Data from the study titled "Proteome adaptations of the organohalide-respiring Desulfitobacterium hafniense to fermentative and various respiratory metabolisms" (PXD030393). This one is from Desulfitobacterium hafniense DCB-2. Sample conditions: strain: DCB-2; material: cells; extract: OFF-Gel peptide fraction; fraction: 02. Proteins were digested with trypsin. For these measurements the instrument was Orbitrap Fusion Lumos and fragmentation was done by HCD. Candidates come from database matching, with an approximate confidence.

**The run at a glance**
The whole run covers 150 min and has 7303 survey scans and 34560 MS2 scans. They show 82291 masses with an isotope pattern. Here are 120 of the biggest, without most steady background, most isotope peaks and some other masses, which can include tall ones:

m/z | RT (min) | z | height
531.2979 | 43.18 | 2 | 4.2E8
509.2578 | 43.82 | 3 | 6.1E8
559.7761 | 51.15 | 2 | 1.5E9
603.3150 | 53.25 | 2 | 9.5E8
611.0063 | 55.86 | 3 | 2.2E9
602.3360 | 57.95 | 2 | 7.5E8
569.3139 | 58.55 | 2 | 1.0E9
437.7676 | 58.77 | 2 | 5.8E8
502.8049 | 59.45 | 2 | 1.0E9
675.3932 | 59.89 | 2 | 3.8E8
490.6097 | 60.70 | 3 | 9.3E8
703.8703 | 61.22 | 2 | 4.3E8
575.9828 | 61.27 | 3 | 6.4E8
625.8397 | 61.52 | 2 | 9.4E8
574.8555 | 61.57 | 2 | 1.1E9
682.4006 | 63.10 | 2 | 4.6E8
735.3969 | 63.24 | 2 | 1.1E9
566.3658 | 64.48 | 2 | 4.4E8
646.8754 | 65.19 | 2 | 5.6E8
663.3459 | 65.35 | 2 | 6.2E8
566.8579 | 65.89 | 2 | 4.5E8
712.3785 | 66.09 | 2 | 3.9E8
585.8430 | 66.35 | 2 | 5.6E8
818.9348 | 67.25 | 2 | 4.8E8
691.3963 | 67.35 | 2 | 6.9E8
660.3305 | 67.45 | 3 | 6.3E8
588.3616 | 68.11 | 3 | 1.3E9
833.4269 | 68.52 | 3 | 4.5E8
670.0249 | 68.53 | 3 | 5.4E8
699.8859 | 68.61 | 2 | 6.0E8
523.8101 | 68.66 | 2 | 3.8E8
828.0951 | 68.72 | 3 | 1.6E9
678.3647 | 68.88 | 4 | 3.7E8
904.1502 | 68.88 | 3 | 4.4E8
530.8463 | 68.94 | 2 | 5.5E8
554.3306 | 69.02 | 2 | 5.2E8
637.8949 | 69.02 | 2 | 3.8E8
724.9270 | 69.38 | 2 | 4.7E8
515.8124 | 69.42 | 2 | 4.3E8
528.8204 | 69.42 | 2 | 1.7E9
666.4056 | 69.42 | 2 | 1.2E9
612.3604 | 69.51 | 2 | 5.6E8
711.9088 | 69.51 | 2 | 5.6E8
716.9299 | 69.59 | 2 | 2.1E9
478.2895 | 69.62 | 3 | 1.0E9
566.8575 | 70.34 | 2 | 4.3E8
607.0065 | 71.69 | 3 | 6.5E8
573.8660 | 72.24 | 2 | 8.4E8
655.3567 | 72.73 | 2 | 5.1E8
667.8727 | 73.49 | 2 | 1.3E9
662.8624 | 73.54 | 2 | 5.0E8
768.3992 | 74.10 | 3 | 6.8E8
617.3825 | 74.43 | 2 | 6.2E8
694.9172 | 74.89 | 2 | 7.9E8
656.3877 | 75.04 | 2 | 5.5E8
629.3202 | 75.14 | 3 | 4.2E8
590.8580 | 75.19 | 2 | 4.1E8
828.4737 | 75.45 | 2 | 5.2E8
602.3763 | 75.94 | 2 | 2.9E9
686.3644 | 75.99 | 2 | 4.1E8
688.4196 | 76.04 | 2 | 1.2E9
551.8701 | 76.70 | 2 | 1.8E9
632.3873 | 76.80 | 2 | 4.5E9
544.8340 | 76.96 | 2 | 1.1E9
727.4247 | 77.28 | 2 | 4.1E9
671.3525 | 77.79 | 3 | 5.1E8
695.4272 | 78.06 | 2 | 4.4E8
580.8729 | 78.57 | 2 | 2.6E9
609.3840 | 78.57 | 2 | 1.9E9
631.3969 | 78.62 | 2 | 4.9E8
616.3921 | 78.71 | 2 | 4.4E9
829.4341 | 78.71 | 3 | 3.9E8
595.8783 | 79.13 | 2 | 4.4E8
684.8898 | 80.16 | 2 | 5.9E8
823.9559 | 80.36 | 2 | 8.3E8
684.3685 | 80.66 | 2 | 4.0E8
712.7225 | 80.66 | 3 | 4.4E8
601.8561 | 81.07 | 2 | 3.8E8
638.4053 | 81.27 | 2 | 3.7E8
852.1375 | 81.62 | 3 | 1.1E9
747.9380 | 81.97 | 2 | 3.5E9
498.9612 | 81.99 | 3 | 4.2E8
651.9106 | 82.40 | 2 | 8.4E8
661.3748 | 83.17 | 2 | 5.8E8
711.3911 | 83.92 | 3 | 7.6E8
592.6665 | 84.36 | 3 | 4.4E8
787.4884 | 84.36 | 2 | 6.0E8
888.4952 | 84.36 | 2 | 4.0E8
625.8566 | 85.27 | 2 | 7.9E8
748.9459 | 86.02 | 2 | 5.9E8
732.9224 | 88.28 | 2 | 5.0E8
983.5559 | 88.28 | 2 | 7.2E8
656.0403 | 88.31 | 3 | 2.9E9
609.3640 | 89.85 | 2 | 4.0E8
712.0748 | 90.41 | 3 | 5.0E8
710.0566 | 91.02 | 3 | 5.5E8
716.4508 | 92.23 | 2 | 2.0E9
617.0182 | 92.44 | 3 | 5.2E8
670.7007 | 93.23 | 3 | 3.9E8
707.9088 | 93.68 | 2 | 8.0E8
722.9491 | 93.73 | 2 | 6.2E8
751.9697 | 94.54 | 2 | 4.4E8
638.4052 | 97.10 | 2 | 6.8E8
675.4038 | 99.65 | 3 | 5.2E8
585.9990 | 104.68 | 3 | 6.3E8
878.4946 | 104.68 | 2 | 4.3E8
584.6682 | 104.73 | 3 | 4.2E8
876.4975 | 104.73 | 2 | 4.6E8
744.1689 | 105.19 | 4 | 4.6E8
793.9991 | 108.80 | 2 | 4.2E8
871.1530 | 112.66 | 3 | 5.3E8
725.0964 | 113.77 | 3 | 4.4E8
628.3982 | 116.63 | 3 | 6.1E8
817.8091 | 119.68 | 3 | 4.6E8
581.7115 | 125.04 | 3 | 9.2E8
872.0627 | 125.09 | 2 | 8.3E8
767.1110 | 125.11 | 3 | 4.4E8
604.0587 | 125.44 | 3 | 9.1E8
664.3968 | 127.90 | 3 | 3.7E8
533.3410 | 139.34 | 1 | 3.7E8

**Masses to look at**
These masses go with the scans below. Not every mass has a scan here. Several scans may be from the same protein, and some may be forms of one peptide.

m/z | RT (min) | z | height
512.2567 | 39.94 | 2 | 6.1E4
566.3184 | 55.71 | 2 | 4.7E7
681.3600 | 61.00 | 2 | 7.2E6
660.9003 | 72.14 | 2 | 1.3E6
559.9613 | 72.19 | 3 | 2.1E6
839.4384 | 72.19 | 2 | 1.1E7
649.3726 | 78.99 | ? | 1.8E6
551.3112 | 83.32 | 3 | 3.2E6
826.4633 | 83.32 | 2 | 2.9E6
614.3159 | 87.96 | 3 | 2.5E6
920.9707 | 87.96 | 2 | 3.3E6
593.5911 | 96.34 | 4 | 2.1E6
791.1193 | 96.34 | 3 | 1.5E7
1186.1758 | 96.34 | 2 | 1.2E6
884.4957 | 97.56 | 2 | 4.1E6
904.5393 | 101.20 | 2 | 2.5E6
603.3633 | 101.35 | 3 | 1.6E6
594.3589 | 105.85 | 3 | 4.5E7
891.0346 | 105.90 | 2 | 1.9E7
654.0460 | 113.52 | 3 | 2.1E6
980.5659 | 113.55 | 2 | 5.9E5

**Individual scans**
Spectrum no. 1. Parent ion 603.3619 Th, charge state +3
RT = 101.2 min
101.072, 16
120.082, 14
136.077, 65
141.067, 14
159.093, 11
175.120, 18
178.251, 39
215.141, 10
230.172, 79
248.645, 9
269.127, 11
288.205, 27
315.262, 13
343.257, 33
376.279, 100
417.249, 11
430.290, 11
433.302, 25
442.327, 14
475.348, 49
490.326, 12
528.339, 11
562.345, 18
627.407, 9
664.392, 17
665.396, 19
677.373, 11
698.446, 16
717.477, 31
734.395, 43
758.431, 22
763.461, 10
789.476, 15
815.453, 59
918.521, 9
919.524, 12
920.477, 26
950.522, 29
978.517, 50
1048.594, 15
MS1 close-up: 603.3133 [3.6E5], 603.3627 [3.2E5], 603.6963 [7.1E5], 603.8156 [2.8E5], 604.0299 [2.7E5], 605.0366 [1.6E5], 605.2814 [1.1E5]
Peptide: [TMT6plex]-LVNSDGYILEVK[TMT6plex], probability 99%
From: Uncharacterized protein (Dhaf_4123, B8FTP0)
Identified fragments:
101.072, 16 unassigned
120.082, 14 unassigned
136.077, 65 imm(Y)
141.067, 14 unassigned
159.093, 11 unassigned
175.120, 18 unassigned
178.251, 39 unassigned
215.141, 10 unassigned
230.172, 79 whole tag
248.645, 9 unassigned
269.127, 11 unassigned
288.205, 27 unassigned
315.262, 13 a1
343.257, 33 b1
376.279, 100 y1
417.249, 11 unassigned
430.290, 11 unassigned
433.302, 25 unassigned
442.327, 14 b2
475.348, 49 y2
490.326, 12 unassigned
528.339, 11 unassigned
562.345, 18 unassigned
627.407, 9 unassigned
664.392, 17 unassigned
665.396, 19 unassigned
677.373, 11 unassigned
698.446, 16 unassigned
717.477, 31 y4
734.395, 43 unassigned
758.431, 22 b5
763.461, 10 unassigned
789.476, 15 unassigned
815.453, 59 b6
918.521, 9 unassigned
919.524, 12 unassigned
920.477, 26 unassigned
950.522, 29 a7
978.517, 50 b7
1048.594, 15 unassigned

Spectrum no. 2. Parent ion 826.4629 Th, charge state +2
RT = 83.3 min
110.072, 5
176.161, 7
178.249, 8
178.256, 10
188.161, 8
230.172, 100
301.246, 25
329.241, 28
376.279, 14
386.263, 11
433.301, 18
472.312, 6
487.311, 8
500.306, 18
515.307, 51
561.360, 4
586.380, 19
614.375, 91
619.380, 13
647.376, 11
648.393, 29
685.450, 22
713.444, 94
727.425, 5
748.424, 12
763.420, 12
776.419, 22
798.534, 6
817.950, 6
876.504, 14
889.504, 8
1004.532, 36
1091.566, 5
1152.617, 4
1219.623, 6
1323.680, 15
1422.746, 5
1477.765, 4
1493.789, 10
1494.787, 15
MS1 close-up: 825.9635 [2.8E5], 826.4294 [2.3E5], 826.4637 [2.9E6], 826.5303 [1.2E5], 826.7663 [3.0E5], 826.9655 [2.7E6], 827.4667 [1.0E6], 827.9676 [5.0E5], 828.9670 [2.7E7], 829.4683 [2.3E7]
Peptide: [TMT6plex]-VGNFELDSQGK[TMT6plex], probability 99%
From: Uncharacterized protein (Dhaf_4123, B8FTP0)
Identified fragments:
110.072, 5 unassigned
176.161, 7 unassigned
178.249, 8 unassigned
178.256, 10 unassigned
188.161, 8 unassigned
230.172, 100 whole tag
301.246, 25 a1
329.241, 28 b1
376.279, 14 y1
386.263, 11 b2
433.301, 18 y2
472.312, 6 a3
487.311, 8 unassigned
500.306, 18 b3
515.307, 51 unassigned
561.360, 4 y3
586.380, 19 unassigned
614.375, 91 unassigned
619.380, 13 a4
647.376, 11 b4
648.393, 29 y4
685.450, 22 unassigned
713.444, 94 unassigned
727.425, 5 unassigned
748.424, 12 a5
763.420, 12 y5
776.419, 22 b5
798.534, 6 unassigned
817.950, 6 prec-NH3^2
876.504, 14 y6
889.504, 8 b6
1004.532, 36 b7
1091.566, 5 b8
1152.617, 4 y8
1219.623, 6 b9
1323.680, 15 y10
1422.746, 5 unassigned
1477.765, 4 unassigned
1493.789, 10 unassigned
1494.787, 15 unassigned

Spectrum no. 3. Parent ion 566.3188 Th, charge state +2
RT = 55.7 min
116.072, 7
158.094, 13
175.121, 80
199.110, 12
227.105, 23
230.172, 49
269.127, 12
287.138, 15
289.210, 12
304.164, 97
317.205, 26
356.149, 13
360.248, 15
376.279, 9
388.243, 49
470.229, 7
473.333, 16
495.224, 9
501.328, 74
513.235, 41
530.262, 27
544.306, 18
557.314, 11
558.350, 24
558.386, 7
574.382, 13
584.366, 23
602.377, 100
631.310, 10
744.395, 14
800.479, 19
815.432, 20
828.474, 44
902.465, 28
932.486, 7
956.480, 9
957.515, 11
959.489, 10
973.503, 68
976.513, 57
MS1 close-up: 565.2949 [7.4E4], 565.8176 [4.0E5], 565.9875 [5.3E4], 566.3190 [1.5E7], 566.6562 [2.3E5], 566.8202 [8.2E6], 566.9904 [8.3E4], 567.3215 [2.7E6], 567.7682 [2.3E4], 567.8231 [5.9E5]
Peptide: [TMT6plex]-SALTPEER, probability 99%
From: 5-formyltetrahydrofolate cyclo-ligase (Dhaf_1395, B8G2D3)
Identified fragments:
116.072, 7 unassigned
158.094, 13 y1-NH3
175.121, 80 y1
199.110, 12 int TP
227.105, 23 int PE
230.172, 49 whole tag
269.127, 12 unassigned
287.138, 15 y2-NH3
289.210, 12 a1
304.164, 97 y2
317.205, 26 b1
356.149, 13 int PEE
360.248, 15 a2
376.279, 9 unassigned
388.243, 49 b2
470.229, 7 unassigned
473.333, 16 a3
495.224, 9 unassigned
501.328, 74 b3
513.235, 41 y4-NH3
530.262, 27 y4
544.306, 18 unassigned
557.314, 11 prec-H2O^2
558.350, 24 unassigned
558.386, 7 unassigned
574.382, 13 a4
584.366, 23 b4-H2O
602.377, 100 b4
631.310, 10 y5
744.395, 14 y6
800.479, 19 a6
815.432, 20 y7
828.474, 44 b6
902.465, 28 unassigned
932.486, 7 unassigned
956.480, 9 unassigned
957.515, 11 b7
959.489, 10 unassigned
973.503, 68 unassigned
976.513, 57 unassigned

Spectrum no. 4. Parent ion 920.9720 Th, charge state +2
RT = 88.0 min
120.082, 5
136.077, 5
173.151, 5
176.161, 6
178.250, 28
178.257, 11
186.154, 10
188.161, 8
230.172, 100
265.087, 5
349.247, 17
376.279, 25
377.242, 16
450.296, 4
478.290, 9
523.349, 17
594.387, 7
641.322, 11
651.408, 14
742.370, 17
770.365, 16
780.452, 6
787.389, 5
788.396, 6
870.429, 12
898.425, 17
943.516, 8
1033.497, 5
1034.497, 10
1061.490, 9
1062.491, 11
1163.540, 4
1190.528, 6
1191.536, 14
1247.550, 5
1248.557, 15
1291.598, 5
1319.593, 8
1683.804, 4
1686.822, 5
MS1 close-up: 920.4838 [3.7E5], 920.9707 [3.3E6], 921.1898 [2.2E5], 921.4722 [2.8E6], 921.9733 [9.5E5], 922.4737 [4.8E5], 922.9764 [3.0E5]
Peptide: [TMT6plex]-FTM[Dioxidation]EQYEGAFK[TMT6plex], probability 90%
From: Basic membrane lipoprotein (Dhaf_2259, B8FSS9)
Identified fragments:
120.082, 5 imm(F)
136.077, 5 imm(Y)
173.151, 5 unassigned
176.161, 6 unassigned
178.250, 28 unassigned
178.257, 11 unassigned
186.154, 10 unassigned
188.161, 8 unassigned
230.172, 100 whole tag
265.087, 5 int TM[Dioxidation]
349.247, 17 a1
376.279, 25 y1
377.242, 16 b1
450.296, 4 a2
478.290, 9 b2
523.349, 17 y2
594.387, 7 y3
641.322, 11 b3
651.408, 14 y4
742.370, 17 a4
770.365, 16 b4
780.452, 6 y5
787.389, 5 unassigned
788.396, 6 unassigned
870.429, 12 a5
898.425, 17 b5
943.516, 8 y6
1033.497, 5 a6
1034.497, 10 unassigned
1061.490, 9 b6
1062.491, 11 b6 13C
1163.540, 4 unassigned
1190.528, 6 b7
1191.536, 14 unassigned
1247.550, 5 b8
1248.557, 15 unassigned
1291.598, 5 unassigned
1319.593, 8 unassigned
1683.804, 4 unassigned
1686.822, 5 unassigned

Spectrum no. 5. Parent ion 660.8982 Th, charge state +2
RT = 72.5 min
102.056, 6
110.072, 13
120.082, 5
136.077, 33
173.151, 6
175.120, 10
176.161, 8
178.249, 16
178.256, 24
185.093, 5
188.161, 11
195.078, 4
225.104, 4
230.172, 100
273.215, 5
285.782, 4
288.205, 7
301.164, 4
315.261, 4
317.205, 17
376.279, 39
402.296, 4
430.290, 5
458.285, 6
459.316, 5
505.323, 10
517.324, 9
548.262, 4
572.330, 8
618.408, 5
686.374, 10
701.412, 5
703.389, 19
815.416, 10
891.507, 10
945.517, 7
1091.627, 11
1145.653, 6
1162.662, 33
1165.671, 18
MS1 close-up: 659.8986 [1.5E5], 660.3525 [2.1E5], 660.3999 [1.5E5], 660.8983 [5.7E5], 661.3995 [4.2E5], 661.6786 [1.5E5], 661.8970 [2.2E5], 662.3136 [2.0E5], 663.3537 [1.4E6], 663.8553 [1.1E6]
Peptide: [TMT6plex]-SLSGEIEK[TMT6plex], probability 99%
From: Cobyrinic acid ac-diamide synthase (Dhaf_2794, B8FX99)
Identified fragments:
102.056, 6 imm(E)
110.072, 13 unassigned
120.082, 5 unassigned
136.077, 33 unassigned
173.151, 6 unassigned
175.120, 10 unassigned
176.161, 8 unassigned
178.249, 16 unassigned
178.256, 24 unassigned
185.093, 5 unassigned
188.161, 11 unassigned
195.078, 4 unassigned
225.104, 4 unassigned
230.172, 100 whole tag
273.215, 5 unassigned
285.782, 4 unassigned
288.205, 7 unassigned
301.164, 4 unassigned
315.261, 4 unassigned
317.205, 17 b1
376.279, 39 y1
402.296, 4 a2
430.290, 5 b2
458.285, 6 unassigned
459.316, 5 unassigned
505.323, 10 y2
517.324, 9 b3
548.262, 4 unassigned
572.330, 8 unassigned
618.408, 5 y3
686.374, 10 unassigned
701.412, 5 unassigned
703.389, 19 b5
815.416, 10 unassigned
891.507, 10 y6
945.517, 7 b7
1091.627, 11 unassigned
1145.653, 6 unassigned
1162.662, 33 unassigned
1165.671, 18 unassigned

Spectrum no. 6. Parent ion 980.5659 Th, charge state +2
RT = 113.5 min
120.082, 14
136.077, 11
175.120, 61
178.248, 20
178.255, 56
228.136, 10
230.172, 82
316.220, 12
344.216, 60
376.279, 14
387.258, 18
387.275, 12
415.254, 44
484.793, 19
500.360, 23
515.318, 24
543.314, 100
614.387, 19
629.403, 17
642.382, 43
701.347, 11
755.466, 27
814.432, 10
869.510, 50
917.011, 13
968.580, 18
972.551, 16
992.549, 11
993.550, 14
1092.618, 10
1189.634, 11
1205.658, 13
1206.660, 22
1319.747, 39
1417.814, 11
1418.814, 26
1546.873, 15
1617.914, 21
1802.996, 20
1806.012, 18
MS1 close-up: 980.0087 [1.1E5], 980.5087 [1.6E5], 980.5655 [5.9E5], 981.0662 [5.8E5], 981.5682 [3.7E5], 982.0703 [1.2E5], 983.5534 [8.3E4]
Peptide: [TMT6plex]-NAQVINVFSEEILVR, probability 99%
From: Adenine deaminase (ade, B8FPU4)
Identified fragments:
120.082, 14 imm(F)
136.077, 11 unassigned
175.120, 61 y1
178.248, 20 unassigned
178.255, 56 unassigned
228.136, 10 int QV
230.172, 82 whole tag
316.220, 12 a1
344.216, 60 b1
376.279, 14 unassigned
387.258, 18 a2
387.275, 12 y3
415.254, 44 b2
484.793, 19 unassigned
500.360, 23 y4
515.318, 24 a3
543.314, 100 b3
614.387, 19 a4
629.403, 17 y5
642.382, 43 b4
701.347, 11 unassigned
755.466, 27 b5
814.432, 10 unassigned
869.510, 50 b6
917.011, 13 unassigned
968.580, 18 b7
972.551, 16 unassigned
992.549, 11 y8
993.550, 14 y8 13C
1092.618, 10 unassigned
1189.634, 11 unassigned
1205.658, 13 y10
1206.660, 22 unassigned
1319.747, 39 unassigned
1417.814, 11 y12
1418.814, 26 unassigned
1546.873, 15 unassigned
1617.914, 21 unassigned
1802.996, 20 unassigned
1806.012, 18 unassigned

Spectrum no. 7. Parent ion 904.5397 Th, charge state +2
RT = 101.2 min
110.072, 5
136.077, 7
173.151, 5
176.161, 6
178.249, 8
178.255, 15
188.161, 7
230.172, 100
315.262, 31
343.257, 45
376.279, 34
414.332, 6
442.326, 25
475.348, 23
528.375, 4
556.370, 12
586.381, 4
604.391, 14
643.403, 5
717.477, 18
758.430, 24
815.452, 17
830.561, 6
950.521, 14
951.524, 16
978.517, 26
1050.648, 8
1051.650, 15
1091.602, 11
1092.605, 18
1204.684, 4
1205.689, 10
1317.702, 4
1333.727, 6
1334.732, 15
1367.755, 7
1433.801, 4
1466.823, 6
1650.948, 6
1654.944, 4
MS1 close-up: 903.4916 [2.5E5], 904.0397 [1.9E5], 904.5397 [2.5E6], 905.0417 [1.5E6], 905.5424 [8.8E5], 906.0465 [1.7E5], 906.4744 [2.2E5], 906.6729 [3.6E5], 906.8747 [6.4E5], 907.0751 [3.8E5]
Same neutral mass as scan 1, at another charge and at about the same time. Recurring here: that scan's b1, b2, b5, b6, b7, y1, y2 and y4.
Peptide: [TMT6plex]-LVNSDGYILEVK[TMT6plex], probability 99%
From: Uncharacterized protein (Dhaf_4123, B8FTP0)
Identified fragments:
110.072, 5 unassigned
136.077, 7 imm(Y)
173.151, 5 unassigned
176.161, 6 unassigned
178.249, 8 unassigned
178.255, 15 unassigned
188.161, 7 unassigned
230.172, 100 whole tag
315.262, 31 a1
343.257, 45 b1
376.279, 34 y1
414.332, 6 a2
442.326, 25 b2
475.348, 23 y2
528.375, 4 a3
556.370, 12 b3
586.381, 4 y3-H2O
604.391, 14 y3
643.403, 5 b4
717.477, 18 y4
758.430, 24 b5
815.452, 17 b6
830.561, 6 y5
950.521, 14 a7
951.524, 16 a7 13C
978.517, 26 b7
1050.648, 8 y7
1051.650, 15 unassigned
1091.602, 11 b8
1092.605, 18 unassigned
1204.684, 4 b9
1205.689, 10 unassigned
1317.702, 4 unassigned
1333.727, 6 b10
1334.732, 15 unassigned
1367.755, 7 unassigned
1433.801, 4 unassigned
1466.823, 6 unassigned
1650.948, 6 unassigned
1654.944, 4 unassigned

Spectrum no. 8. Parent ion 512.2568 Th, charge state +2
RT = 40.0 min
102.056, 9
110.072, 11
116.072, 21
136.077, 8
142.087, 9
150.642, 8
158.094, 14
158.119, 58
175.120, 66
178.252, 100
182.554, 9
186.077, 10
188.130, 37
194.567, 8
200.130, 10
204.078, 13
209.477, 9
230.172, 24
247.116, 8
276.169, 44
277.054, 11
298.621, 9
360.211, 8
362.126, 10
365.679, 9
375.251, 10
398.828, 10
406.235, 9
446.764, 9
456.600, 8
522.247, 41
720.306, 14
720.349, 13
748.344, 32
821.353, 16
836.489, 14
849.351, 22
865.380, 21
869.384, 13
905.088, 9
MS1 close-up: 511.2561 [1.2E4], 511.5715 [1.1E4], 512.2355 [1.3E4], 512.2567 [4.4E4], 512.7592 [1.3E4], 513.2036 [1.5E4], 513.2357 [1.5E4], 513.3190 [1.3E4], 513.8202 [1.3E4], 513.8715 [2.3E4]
Peptide: no confident match

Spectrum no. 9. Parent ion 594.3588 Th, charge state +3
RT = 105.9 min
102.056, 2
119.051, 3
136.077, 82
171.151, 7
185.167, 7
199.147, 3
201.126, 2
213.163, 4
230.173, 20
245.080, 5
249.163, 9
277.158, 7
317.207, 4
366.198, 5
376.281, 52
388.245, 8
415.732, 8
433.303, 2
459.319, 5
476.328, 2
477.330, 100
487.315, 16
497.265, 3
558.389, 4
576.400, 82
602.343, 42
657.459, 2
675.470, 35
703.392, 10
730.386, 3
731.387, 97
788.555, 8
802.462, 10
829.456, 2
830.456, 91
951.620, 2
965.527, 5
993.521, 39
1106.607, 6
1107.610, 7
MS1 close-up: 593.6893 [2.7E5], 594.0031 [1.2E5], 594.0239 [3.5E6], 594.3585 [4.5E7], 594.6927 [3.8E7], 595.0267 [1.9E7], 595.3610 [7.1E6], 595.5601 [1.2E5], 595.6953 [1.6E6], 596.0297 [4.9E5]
Peptide: [TMT6plex]-SAVDEVYLVVTK[TMT6plex], probability 99%
From: Cobyrinic acid ac-diamide synthase (Dhaf_2794, B8FX99)
Identified fragments:
102.056, 2 imm(E)
119.051, 3 unassigned
136.077, 82 imm(Y)
171.151, 7 int VV-CO
185.167, 7 int LV-CO
199.147, 3 int VV
201.126, 2 int VT
213.163, 4 int LV
230.173, 20 whole tag
245.080, 5 int DE
249.163, 9 int YL-CO
277.158, 7 int YL
317.207, 4 b1
366.198, 5 unassigned
376.281, 52 y1
388.245, 8 b2
415.732, 8 unassigned
433.303, 2 unassigned
459.319, 5 a3
476.328, 2 unassigned
477.330, 100 y2
487.315, 16 b3
497.265, 3 unassigned
558.389, 4 y3-H2O
576.400, 82 y3
602.343, 42 b4
657.459, 2 y4-H2O
675.470, 35 y4
703.392, 10 a5
730.386, 3 unassigned
731.387, 97 b5
788.555, 8 y5
802.462, 10 a6
829.456, 2 unassigned
830.456, 91 b6
951.620, 2 y6
965.527, 5 a7
993.521, 39 b7
1106.607, 6 b8
1107.610, 7 b8 13C

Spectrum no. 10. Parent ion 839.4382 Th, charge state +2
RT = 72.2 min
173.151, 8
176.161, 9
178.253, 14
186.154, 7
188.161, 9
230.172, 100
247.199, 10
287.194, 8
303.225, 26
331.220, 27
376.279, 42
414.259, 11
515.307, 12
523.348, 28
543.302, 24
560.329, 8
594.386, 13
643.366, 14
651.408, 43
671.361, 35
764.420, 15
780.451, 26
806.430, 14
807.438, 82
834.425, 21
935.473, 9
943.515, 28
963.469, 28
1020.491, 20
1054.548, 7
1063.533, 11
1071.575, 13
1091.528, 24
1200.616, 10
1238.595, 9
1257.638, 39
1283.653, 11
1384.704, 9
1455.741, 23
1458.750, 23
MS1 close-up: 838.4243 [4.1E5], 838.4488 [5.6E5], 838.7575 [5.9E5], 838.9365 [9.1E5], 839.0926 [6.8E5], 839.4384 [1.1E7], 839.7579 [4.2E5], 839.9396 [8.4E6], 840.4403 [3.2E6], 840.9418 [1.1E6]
Relative to scan 4, this peptide measures about 163.07 Da lighter. Shared peaks include scan 4's y1, y2, y3, y4, y5 and y6.
Peptide: [TMT6plex]-TM[Oxidation]EQYEGAFK[TMT6plex], probability 99%
From: Basic membrane lipoprotein (Dhaf_2259, B8FSS9)
Identified fragments:
173.151, 8 unassigned
176.161, 9 unassigned
178.253, 14 unassigned
186.154, 7 unassigned
188.161, 9 unassigned
230.172, 100 whole tag
247.199, 10 unassigned
287.194, 8 unassigned
303.225, 26 a1
331.220, 27 b1
376.279, 42 y1
414.259, 11 b2-CH4SO
515.307, 12 unassigned
523.348, 28 y2
543.302, 24 b3-CH4SO
560.329, 8 unassigned
594.386, 13 y3
643.366, 14 unassigned
651.408, 43 y4
671.361, 35 b4-CH4SO
764.420, 15 unassigned
780.451, 26 y5
806.430, 14 unassigned
807.438, 82 prec-CH4SO^2
834.425, 21 b5-CH4SO
935.473, 9 unassigned
943.515, 28 y6
963.469, 28 b6-CH4SO
1020.491, 20 b7-CH4SO
1054.548, 7 y7-NH3
1063.533, 11 unassigned
1071.575, 13 y7
1091.528, 24 b8-CH4SO
1200.616, 10 y8
1238.595, 9 b9-CH4SO
1257.638, 39 unassigned
1283.653, 11 y9-CH4SO
1384.704, 9 unassigned
1455.741, 23 unassigned
1458.750, 23 unassigned

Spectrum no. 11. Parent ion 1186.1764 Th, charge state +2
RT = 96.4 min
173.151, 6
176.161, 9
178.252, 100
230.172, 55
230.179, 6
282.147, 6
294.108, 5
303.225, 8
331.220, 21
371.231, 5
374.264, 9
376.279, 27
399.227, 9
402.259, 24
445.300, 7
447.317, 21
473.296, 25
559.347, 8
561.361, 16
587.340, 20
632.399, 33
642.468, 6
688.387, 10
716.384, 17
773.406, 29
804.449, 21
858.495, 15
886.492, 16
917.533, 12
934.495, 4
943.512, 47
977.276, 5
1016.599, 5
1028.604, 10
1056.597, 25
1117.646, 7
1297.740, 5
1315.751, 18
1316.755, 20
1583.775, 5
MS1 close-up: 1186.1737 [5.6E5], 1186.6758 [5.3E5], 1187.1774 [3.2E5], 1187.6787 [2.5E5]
Peptide: [TMT6plex]-TAANEGIGLPTTVIGDANAK[TMT6plex], probability 99%
From: Basic membrane lipoprotein (Dhaf_2259, B8FSS9)
Identified fragments:
173.151, 6 unassigned
176.161, 9 unassigned
178.252, 100 unassigned
230.172, 55 whole tag
230.179, 6 unassigned
282.147, 6 unassigned
294.108, 5 unassigned
303.225, 8 a1
331.220, 21 b1
371.231, 5 int TVIG
374.264, 9 a2
376.279, 27 y1
399.227, 9 int PTTV
402.259, 24 b2
445.300, 7 a3
447.317, 21 y2
473.296, 25 b3
559.347, 8 a4
561.361, 16 y3
587.340, 20 b4
632.399, 33 y4
642.468, 6 unassigned
688.387, 10 a5
716.384, 17 b5
773.406, 29 b6
804.449, 21 y6
858.495, 15 a7
886.492, 16 b7
917.533, 12 y7
934.495, 4 unassigned
943.512, 47 b8
977.276, 5 unassigned
1016.599, 5 y8
1028.604, 10 a9
1056.597, 25 b9
1117.646, 7 y9
1297.740, 5 y11-H2O
1315.751, 18 y11
1316.755, 20 y11 13C
1583.775, 5 unassigned

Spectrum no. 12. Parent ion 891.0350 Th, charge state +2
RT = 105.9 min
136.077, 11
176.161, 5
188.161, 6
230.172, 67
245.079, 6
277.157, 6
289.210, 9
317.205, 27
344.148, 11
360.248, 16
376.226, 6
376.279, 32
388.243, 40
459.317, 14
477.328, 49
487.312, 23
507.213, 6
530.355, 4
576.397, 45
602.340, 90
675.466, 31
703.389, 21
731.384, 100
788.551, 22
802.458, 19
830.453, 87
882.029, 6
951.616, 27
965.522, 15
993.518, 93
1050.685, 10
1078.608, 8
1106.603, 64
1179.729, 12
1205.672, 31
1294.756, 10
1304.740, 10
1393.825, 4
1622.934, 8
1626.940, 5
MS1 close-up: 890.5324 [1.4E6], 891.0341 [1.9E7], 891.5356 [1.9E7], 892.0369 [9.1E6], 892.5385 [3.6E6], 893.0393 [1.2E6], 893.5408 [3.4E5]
The same neutral mass as scan 9, at another charge and at about the same time. The peaks in common include scan 9's b7, b8, y1, y2, y3, y4, y5 and y6.
Peptide: [TMT6plex]-SAVDEVYLVVTK[TMT6plex], probability 99%
From: Cobyrinic acid ac-diamide synthase (Dhaf_2794, B8FX99)
Identified fragments:
136.077, 11 imm(Y)
176.161, 5 unassigned
188.161, 6 unassigned
230.172, 67 whole tag
245.079, 6 int DE
277.157, 6 int YL
289.210, 9 a1
317.205, 27 b1
344.148, 11 int VDE
360.248, 16 a2
376.226, 6 int VYL
376.279, 32 y1
388.243, 40 b2
459.317, 14 a3
477.328, 49 y2
487.312, 23 b3
507.213, 6 int DEVY
530.355, 4 unassigned
576.397, 45 y3
602.340, 90 b4
675.466, 31 y4
703.389, 21 a5
731.384, 100 b5
788.551, 22 y5
802.458, 19 a6
830.453, 87 b6
882.029, 6 prec-H2O^2
951.616, 27 y6
965.522, 15 a7
993.518, 93 b7
1050.685, 10 y7
1078.608, 8 a8
1106.603, 64 b8
1179.729, 12 y8
1205.672, 31 b9
1294.756, 10 y9
1304.740, 10 b10
1393.825, 4 y10
1622.934, 8 unassigned
1626.940, 5 unassigned

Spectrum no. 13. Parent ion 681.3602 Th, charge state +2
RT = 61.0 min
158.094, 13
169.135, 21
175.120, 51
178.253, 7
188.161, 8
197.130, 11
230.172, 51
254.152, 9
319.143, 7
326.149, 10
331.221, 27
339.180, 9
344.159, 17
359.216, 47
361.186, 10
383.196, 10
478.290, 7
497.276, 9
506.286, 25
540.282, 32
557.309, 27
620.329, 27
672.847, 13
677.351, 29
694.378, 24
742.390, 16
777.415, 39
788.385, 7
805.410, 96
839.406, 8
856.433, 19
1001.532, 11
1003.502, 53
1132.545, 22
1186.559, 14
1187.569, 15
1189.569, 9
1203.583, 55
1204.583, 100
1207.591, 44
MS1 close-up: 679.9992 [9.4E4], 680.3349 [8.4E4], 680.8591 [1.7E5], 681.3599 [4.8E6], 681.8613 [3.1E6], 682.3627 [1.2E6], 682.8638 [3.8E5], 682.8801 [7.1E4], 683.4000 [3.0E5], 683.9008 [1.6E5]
Peptide: [TMT6plex]-EFNGQPVGER, probability 99%
From: Uncharacterized protein (Dhaf_4123, B8FTP0)
Identified fragments:
158.094, 13 y1-NH3
169.135, 21 int PV-CO
175.120, 51 y1
178.253, 7 unassigned
188.161, 8 unassigned
197.130, 11 int PV
230.172, 51 whole tag
254.152, 9 int PVG
319.143, 7 int FNG
326.149, 10 unassigned
331.221, 27 a1
339.180, 9 unassigned
344.159, 17 y3-NH3
359.216, 47 b1
361.186, 10 y3
383.196, 10 int PVGE
478.290, 7 a2
497.276, 9 unassigned
506.286, 25 b2
540.282, 32 y5-NH3
557.309, 27 y5
620.329, 27 b3
672.847, 13 prec-NH3^2
677.351, 29 b4
694.378, 24 unassigned
742.390, 16 y7
777.415, 39 a5
788.385, 7 b5-NH3
805.410, 96 b5
839.406, 8 y8-NH3
856.433, 19 y8
1001.532, 11 b7
1003.502, 53 y9
1132.545, 22 unassigned
1186.559, 14 unassigned
1187.569, 15 unassigned
1189.569, 9 unassigned
1203.583, 55 unassigned
1204.583, 100 unassigned
1207.591, 44 unassigned

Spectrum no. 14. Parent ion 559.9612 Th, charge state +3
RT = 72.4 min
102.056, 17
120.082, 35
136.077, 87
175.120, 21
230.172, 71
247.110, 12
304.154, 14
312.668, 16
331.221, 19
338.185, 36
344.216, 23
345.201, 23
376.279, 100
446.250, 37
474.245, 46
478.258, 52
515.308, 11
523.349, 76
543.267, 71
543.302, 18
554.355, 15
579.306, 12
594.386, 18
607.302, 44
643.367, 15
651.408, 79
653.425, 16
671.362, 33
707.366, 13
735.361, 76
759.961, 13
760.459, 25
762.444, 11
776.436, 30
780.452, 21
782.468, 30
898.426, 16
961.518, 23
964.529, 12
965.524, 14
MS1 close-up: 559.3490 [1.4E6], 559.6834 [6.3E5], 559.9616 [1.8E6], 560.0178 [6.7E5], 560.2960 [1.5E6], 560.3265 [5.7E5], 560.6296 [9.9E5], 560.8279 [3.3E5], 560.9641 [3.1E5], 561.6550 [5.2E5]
Same neutral mass as scan 10, in a different charge state and at about the same time. Recurring here: that scan's b1, y1, y2, y3, y4 and y5.
Peptide: [TMT6plex]-TM[Oxidation]EQYEGAFK[TMT6plex], probability 99%
From: Basic membrane lipoprotein (Dhaf_2259, B8FSS9)
Identified fragments:
102.056, 17 imm(E)
120.082, 35 imm(F)
136.077, 87 imm(Y)
175.120, 21 unassigned
230.172, 71 whole tag
247.110, 12 unassigned
304.154, 14 unassigned
312.668, 16 unassigned
331.221, 19 b1
338.185, 36 unassigned
344.216, 23 unassigned
345.201, 23 unassigned
376.279, 100 y1
446.250, 37 unassigned
474.245, 46 unassigned
478.258, 52 b2
515.308, 11 unassigned
523.349, 76 y2
543.267, 71 unassigned
543.302, 18 b3-CH4SO
554.355, 15 unassigned
579.306, 12 a3
594.386, 18 y3
607.302, 44 b3
643.367, 15 unassigned
651.408, 79 y4
653.425, 16 unassigned
671.362, 33 b4-CH4SO
707.366, 13 a4
735.361, 76 b4
759.961, 13 unassigned
760.459, 25 unassigned
762.444, 11 y5-H2O
776.436, 30 unassigned
780.452, 21 y5
782.468, 30 unassigned
898.426, 16 b5
961.518, 23 unassigned
964.529, 12 unassigned
965.524, 14 unassigned

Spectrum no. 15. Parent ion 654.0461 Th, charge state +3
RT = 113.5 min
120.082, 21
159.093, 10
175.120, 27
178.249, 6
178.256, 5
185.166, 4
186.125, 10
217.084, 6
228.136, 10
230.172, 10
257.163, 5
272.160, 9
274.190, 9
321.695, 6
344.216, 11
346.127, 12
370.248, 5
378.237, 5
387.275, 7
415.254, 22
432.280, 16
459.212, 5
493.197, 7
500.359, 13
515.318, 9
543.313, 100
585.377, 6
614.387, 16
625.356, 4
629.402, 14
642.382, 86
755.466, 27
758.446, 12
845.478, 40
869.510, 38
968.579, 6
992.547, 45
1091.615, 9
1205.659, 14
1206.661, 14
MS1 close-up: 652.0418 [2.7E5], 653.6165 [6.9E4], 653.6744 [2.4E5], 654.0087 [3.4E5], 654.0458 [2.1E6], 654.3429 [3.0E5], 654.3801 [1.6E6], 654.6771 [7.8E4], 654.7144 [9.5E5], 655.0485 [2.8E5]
Same neutral mass as scan 6, in a different charge state and at about the same time. The peaks in common include that scan's b6, b7, y1, y3, y4, y5, y8 and y10.
Peptide: [TMT6plex]-NAQVINVFSEEILVR, probability 99%
From: Adenine deaminase (ade, B8FPU4)
Identified fragments:
120.082, 21 imm(F)
159.093, 10 unassigned
175.120, 27 y1
178.249, 6 unassigned
178.256, 5 unassigned
185.166, 4 unassigned
186.125, 10 unassigned
217.084, 6 int SE
228.136, 10 int QV
230.172, 10 whole tag
257.163, 5 y2-NH3
272.160, 9 unassigned
274.190, 9 y2
321.695, 6 unassigned
344.216, 11 b1
346.127, 12 int SEE
370.248, 5 y3-NH3
378.237, 5 unassigned
387.275, 7 y3
415.254, 22 b2
432.280, 16 unassigned
459.212, 5 int SEEI
493.197, 7 int FSEE
500.359, 13 y4
515.318, 9 a3
543.313, 100 b3
585.377, 6 unassigned
614.387, 16 a4
625.356, 4 b4-NH3
629.402, 14 y5
642.382, 86 b4
755.466, 27 b5
758.446, 12 y6
845.478, 40 y7
869.510, 38 b6
968.579, 6 b7
992.547, 45 y8
1091.615, 9 y9
1205.659, 14 y10
1206.661, 14 y10 13C

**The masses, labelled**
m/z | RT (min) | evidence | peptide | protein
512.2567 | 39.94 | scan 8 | not assigned | -
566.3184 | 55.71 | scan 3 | [TMT6plex]-SALTPEER | 5-formyltetrahydrofolate cyclo-ligase (B8G2D3)
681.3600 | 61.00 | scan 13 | [TMT6plex]-EFNGQPVGER | Uncharacterized protein (B8FTP0)
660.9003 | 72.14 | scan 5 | [TMT6plex]-SLSGEIEK[TMT6plex] | Cobyrinic acid ac-diamide synthase (B8FX99)
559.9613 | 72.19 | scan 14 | [TMT6plex]-TM[Oxidation]EQYEGAFK[TMT6plex] | Basic membrane lipoprotein (B8FSS9)
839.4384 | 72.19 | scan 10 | [TMT6plex]-TM[Oxidation]EQYEGAFK[TMT6plex] | Basic membrane lipoprotein (B8FSS9)
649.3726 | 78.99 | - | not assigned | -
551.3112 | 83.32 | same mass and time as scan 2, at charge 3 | [TMT6plex]-VGNFELDSQGK[TMT6plex] | Uncharacterized protein (B8FTP0)
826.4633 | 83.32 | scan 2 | [TMT6plex]-VGNFELDSQGK[TMT6plex] | Uncharacterized protein (B8FTP0)
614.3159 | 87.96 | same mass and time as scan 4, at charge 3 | [TMT6plex]-FTM[Dioxidation]EQYEGAFK[TMT6plex] | Basic membrane lipoprotein (B8FSS9)
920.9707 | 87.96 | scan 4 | [TMT6plex]-FTM[Dioxidation]EQYEGAFK[TMT6plex] | Basic membrane lipoprotein (B8FSS9)
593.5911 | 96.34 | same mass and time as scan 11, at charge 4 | [TMT6plex]-TAANEGIGLPTTVIGDANAK[TMT6plex] | Basic membrane lipoprotein (B8FSS9)
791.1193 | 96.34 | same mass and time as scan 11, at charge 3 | [TMT6plex]-TAANEGIGLPTTVIGDANAK[TMT6plex] | Basic membrane lipoprotein (B8FSS9)
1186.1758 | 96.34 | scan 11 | [TMT6plex]-TAANEGIGLPTTVIGDANAK[TMT6plex] | Basic membrane lipoprotein (B8FSS9)
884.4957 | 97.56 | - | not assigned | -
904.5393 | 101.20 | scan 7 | [TMT6plex]-LVNSDGYILEVK[TMT6plex] | Uncharacterized protein (B8FTP0)
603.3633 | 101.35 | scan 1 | [TMT6plex]-LVNSDGYILEVK[TMT6plex] | Uncharacterized protein (B8FTP0)
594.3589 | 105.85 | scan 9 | [TMT6plex]-SAVDEVYLVVTK[TMT6plex] | Cobyrinic acid ac-diamide synthase (B8FX99)
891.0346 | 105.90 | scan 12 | [TMT6plex]-SAVDEVYLVVTK[TMT6plex] | Cobyrinic acid ac-diamide synthase (B8FX99)
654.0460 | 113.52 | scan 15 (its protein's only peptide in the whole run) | [TMT6plex]-NAQVINVFSEEILVR | ade (rests on one peptide)
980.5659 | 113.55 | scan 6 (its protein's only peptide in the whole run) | [TMT6plex]-NAQVINVFSEEILVR | ade (rests on one peptide)

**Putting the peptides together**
- Scans 1, 2, 7 and 13: 3 peptides of Uncharacterized protein (Dhaf_4123, B8FTP0). These scans cover residues 54-63 and 115-137 of its 329 residues.
- Scans 4, 10, 11 and 14: 3 peptides of Basic membrane lipoprotein (Dhaf_2259, B8FSS9). These scans cover residues 316-335 and 343-353 of its 394 residues.
- Scans 5, 9 and 12: 2 peptides of Cobyrinic acid ac-diamide synthase (Dhaf_2794, B8FX99). These scans cover residues 178-189 and 197-204 of its 251 residues.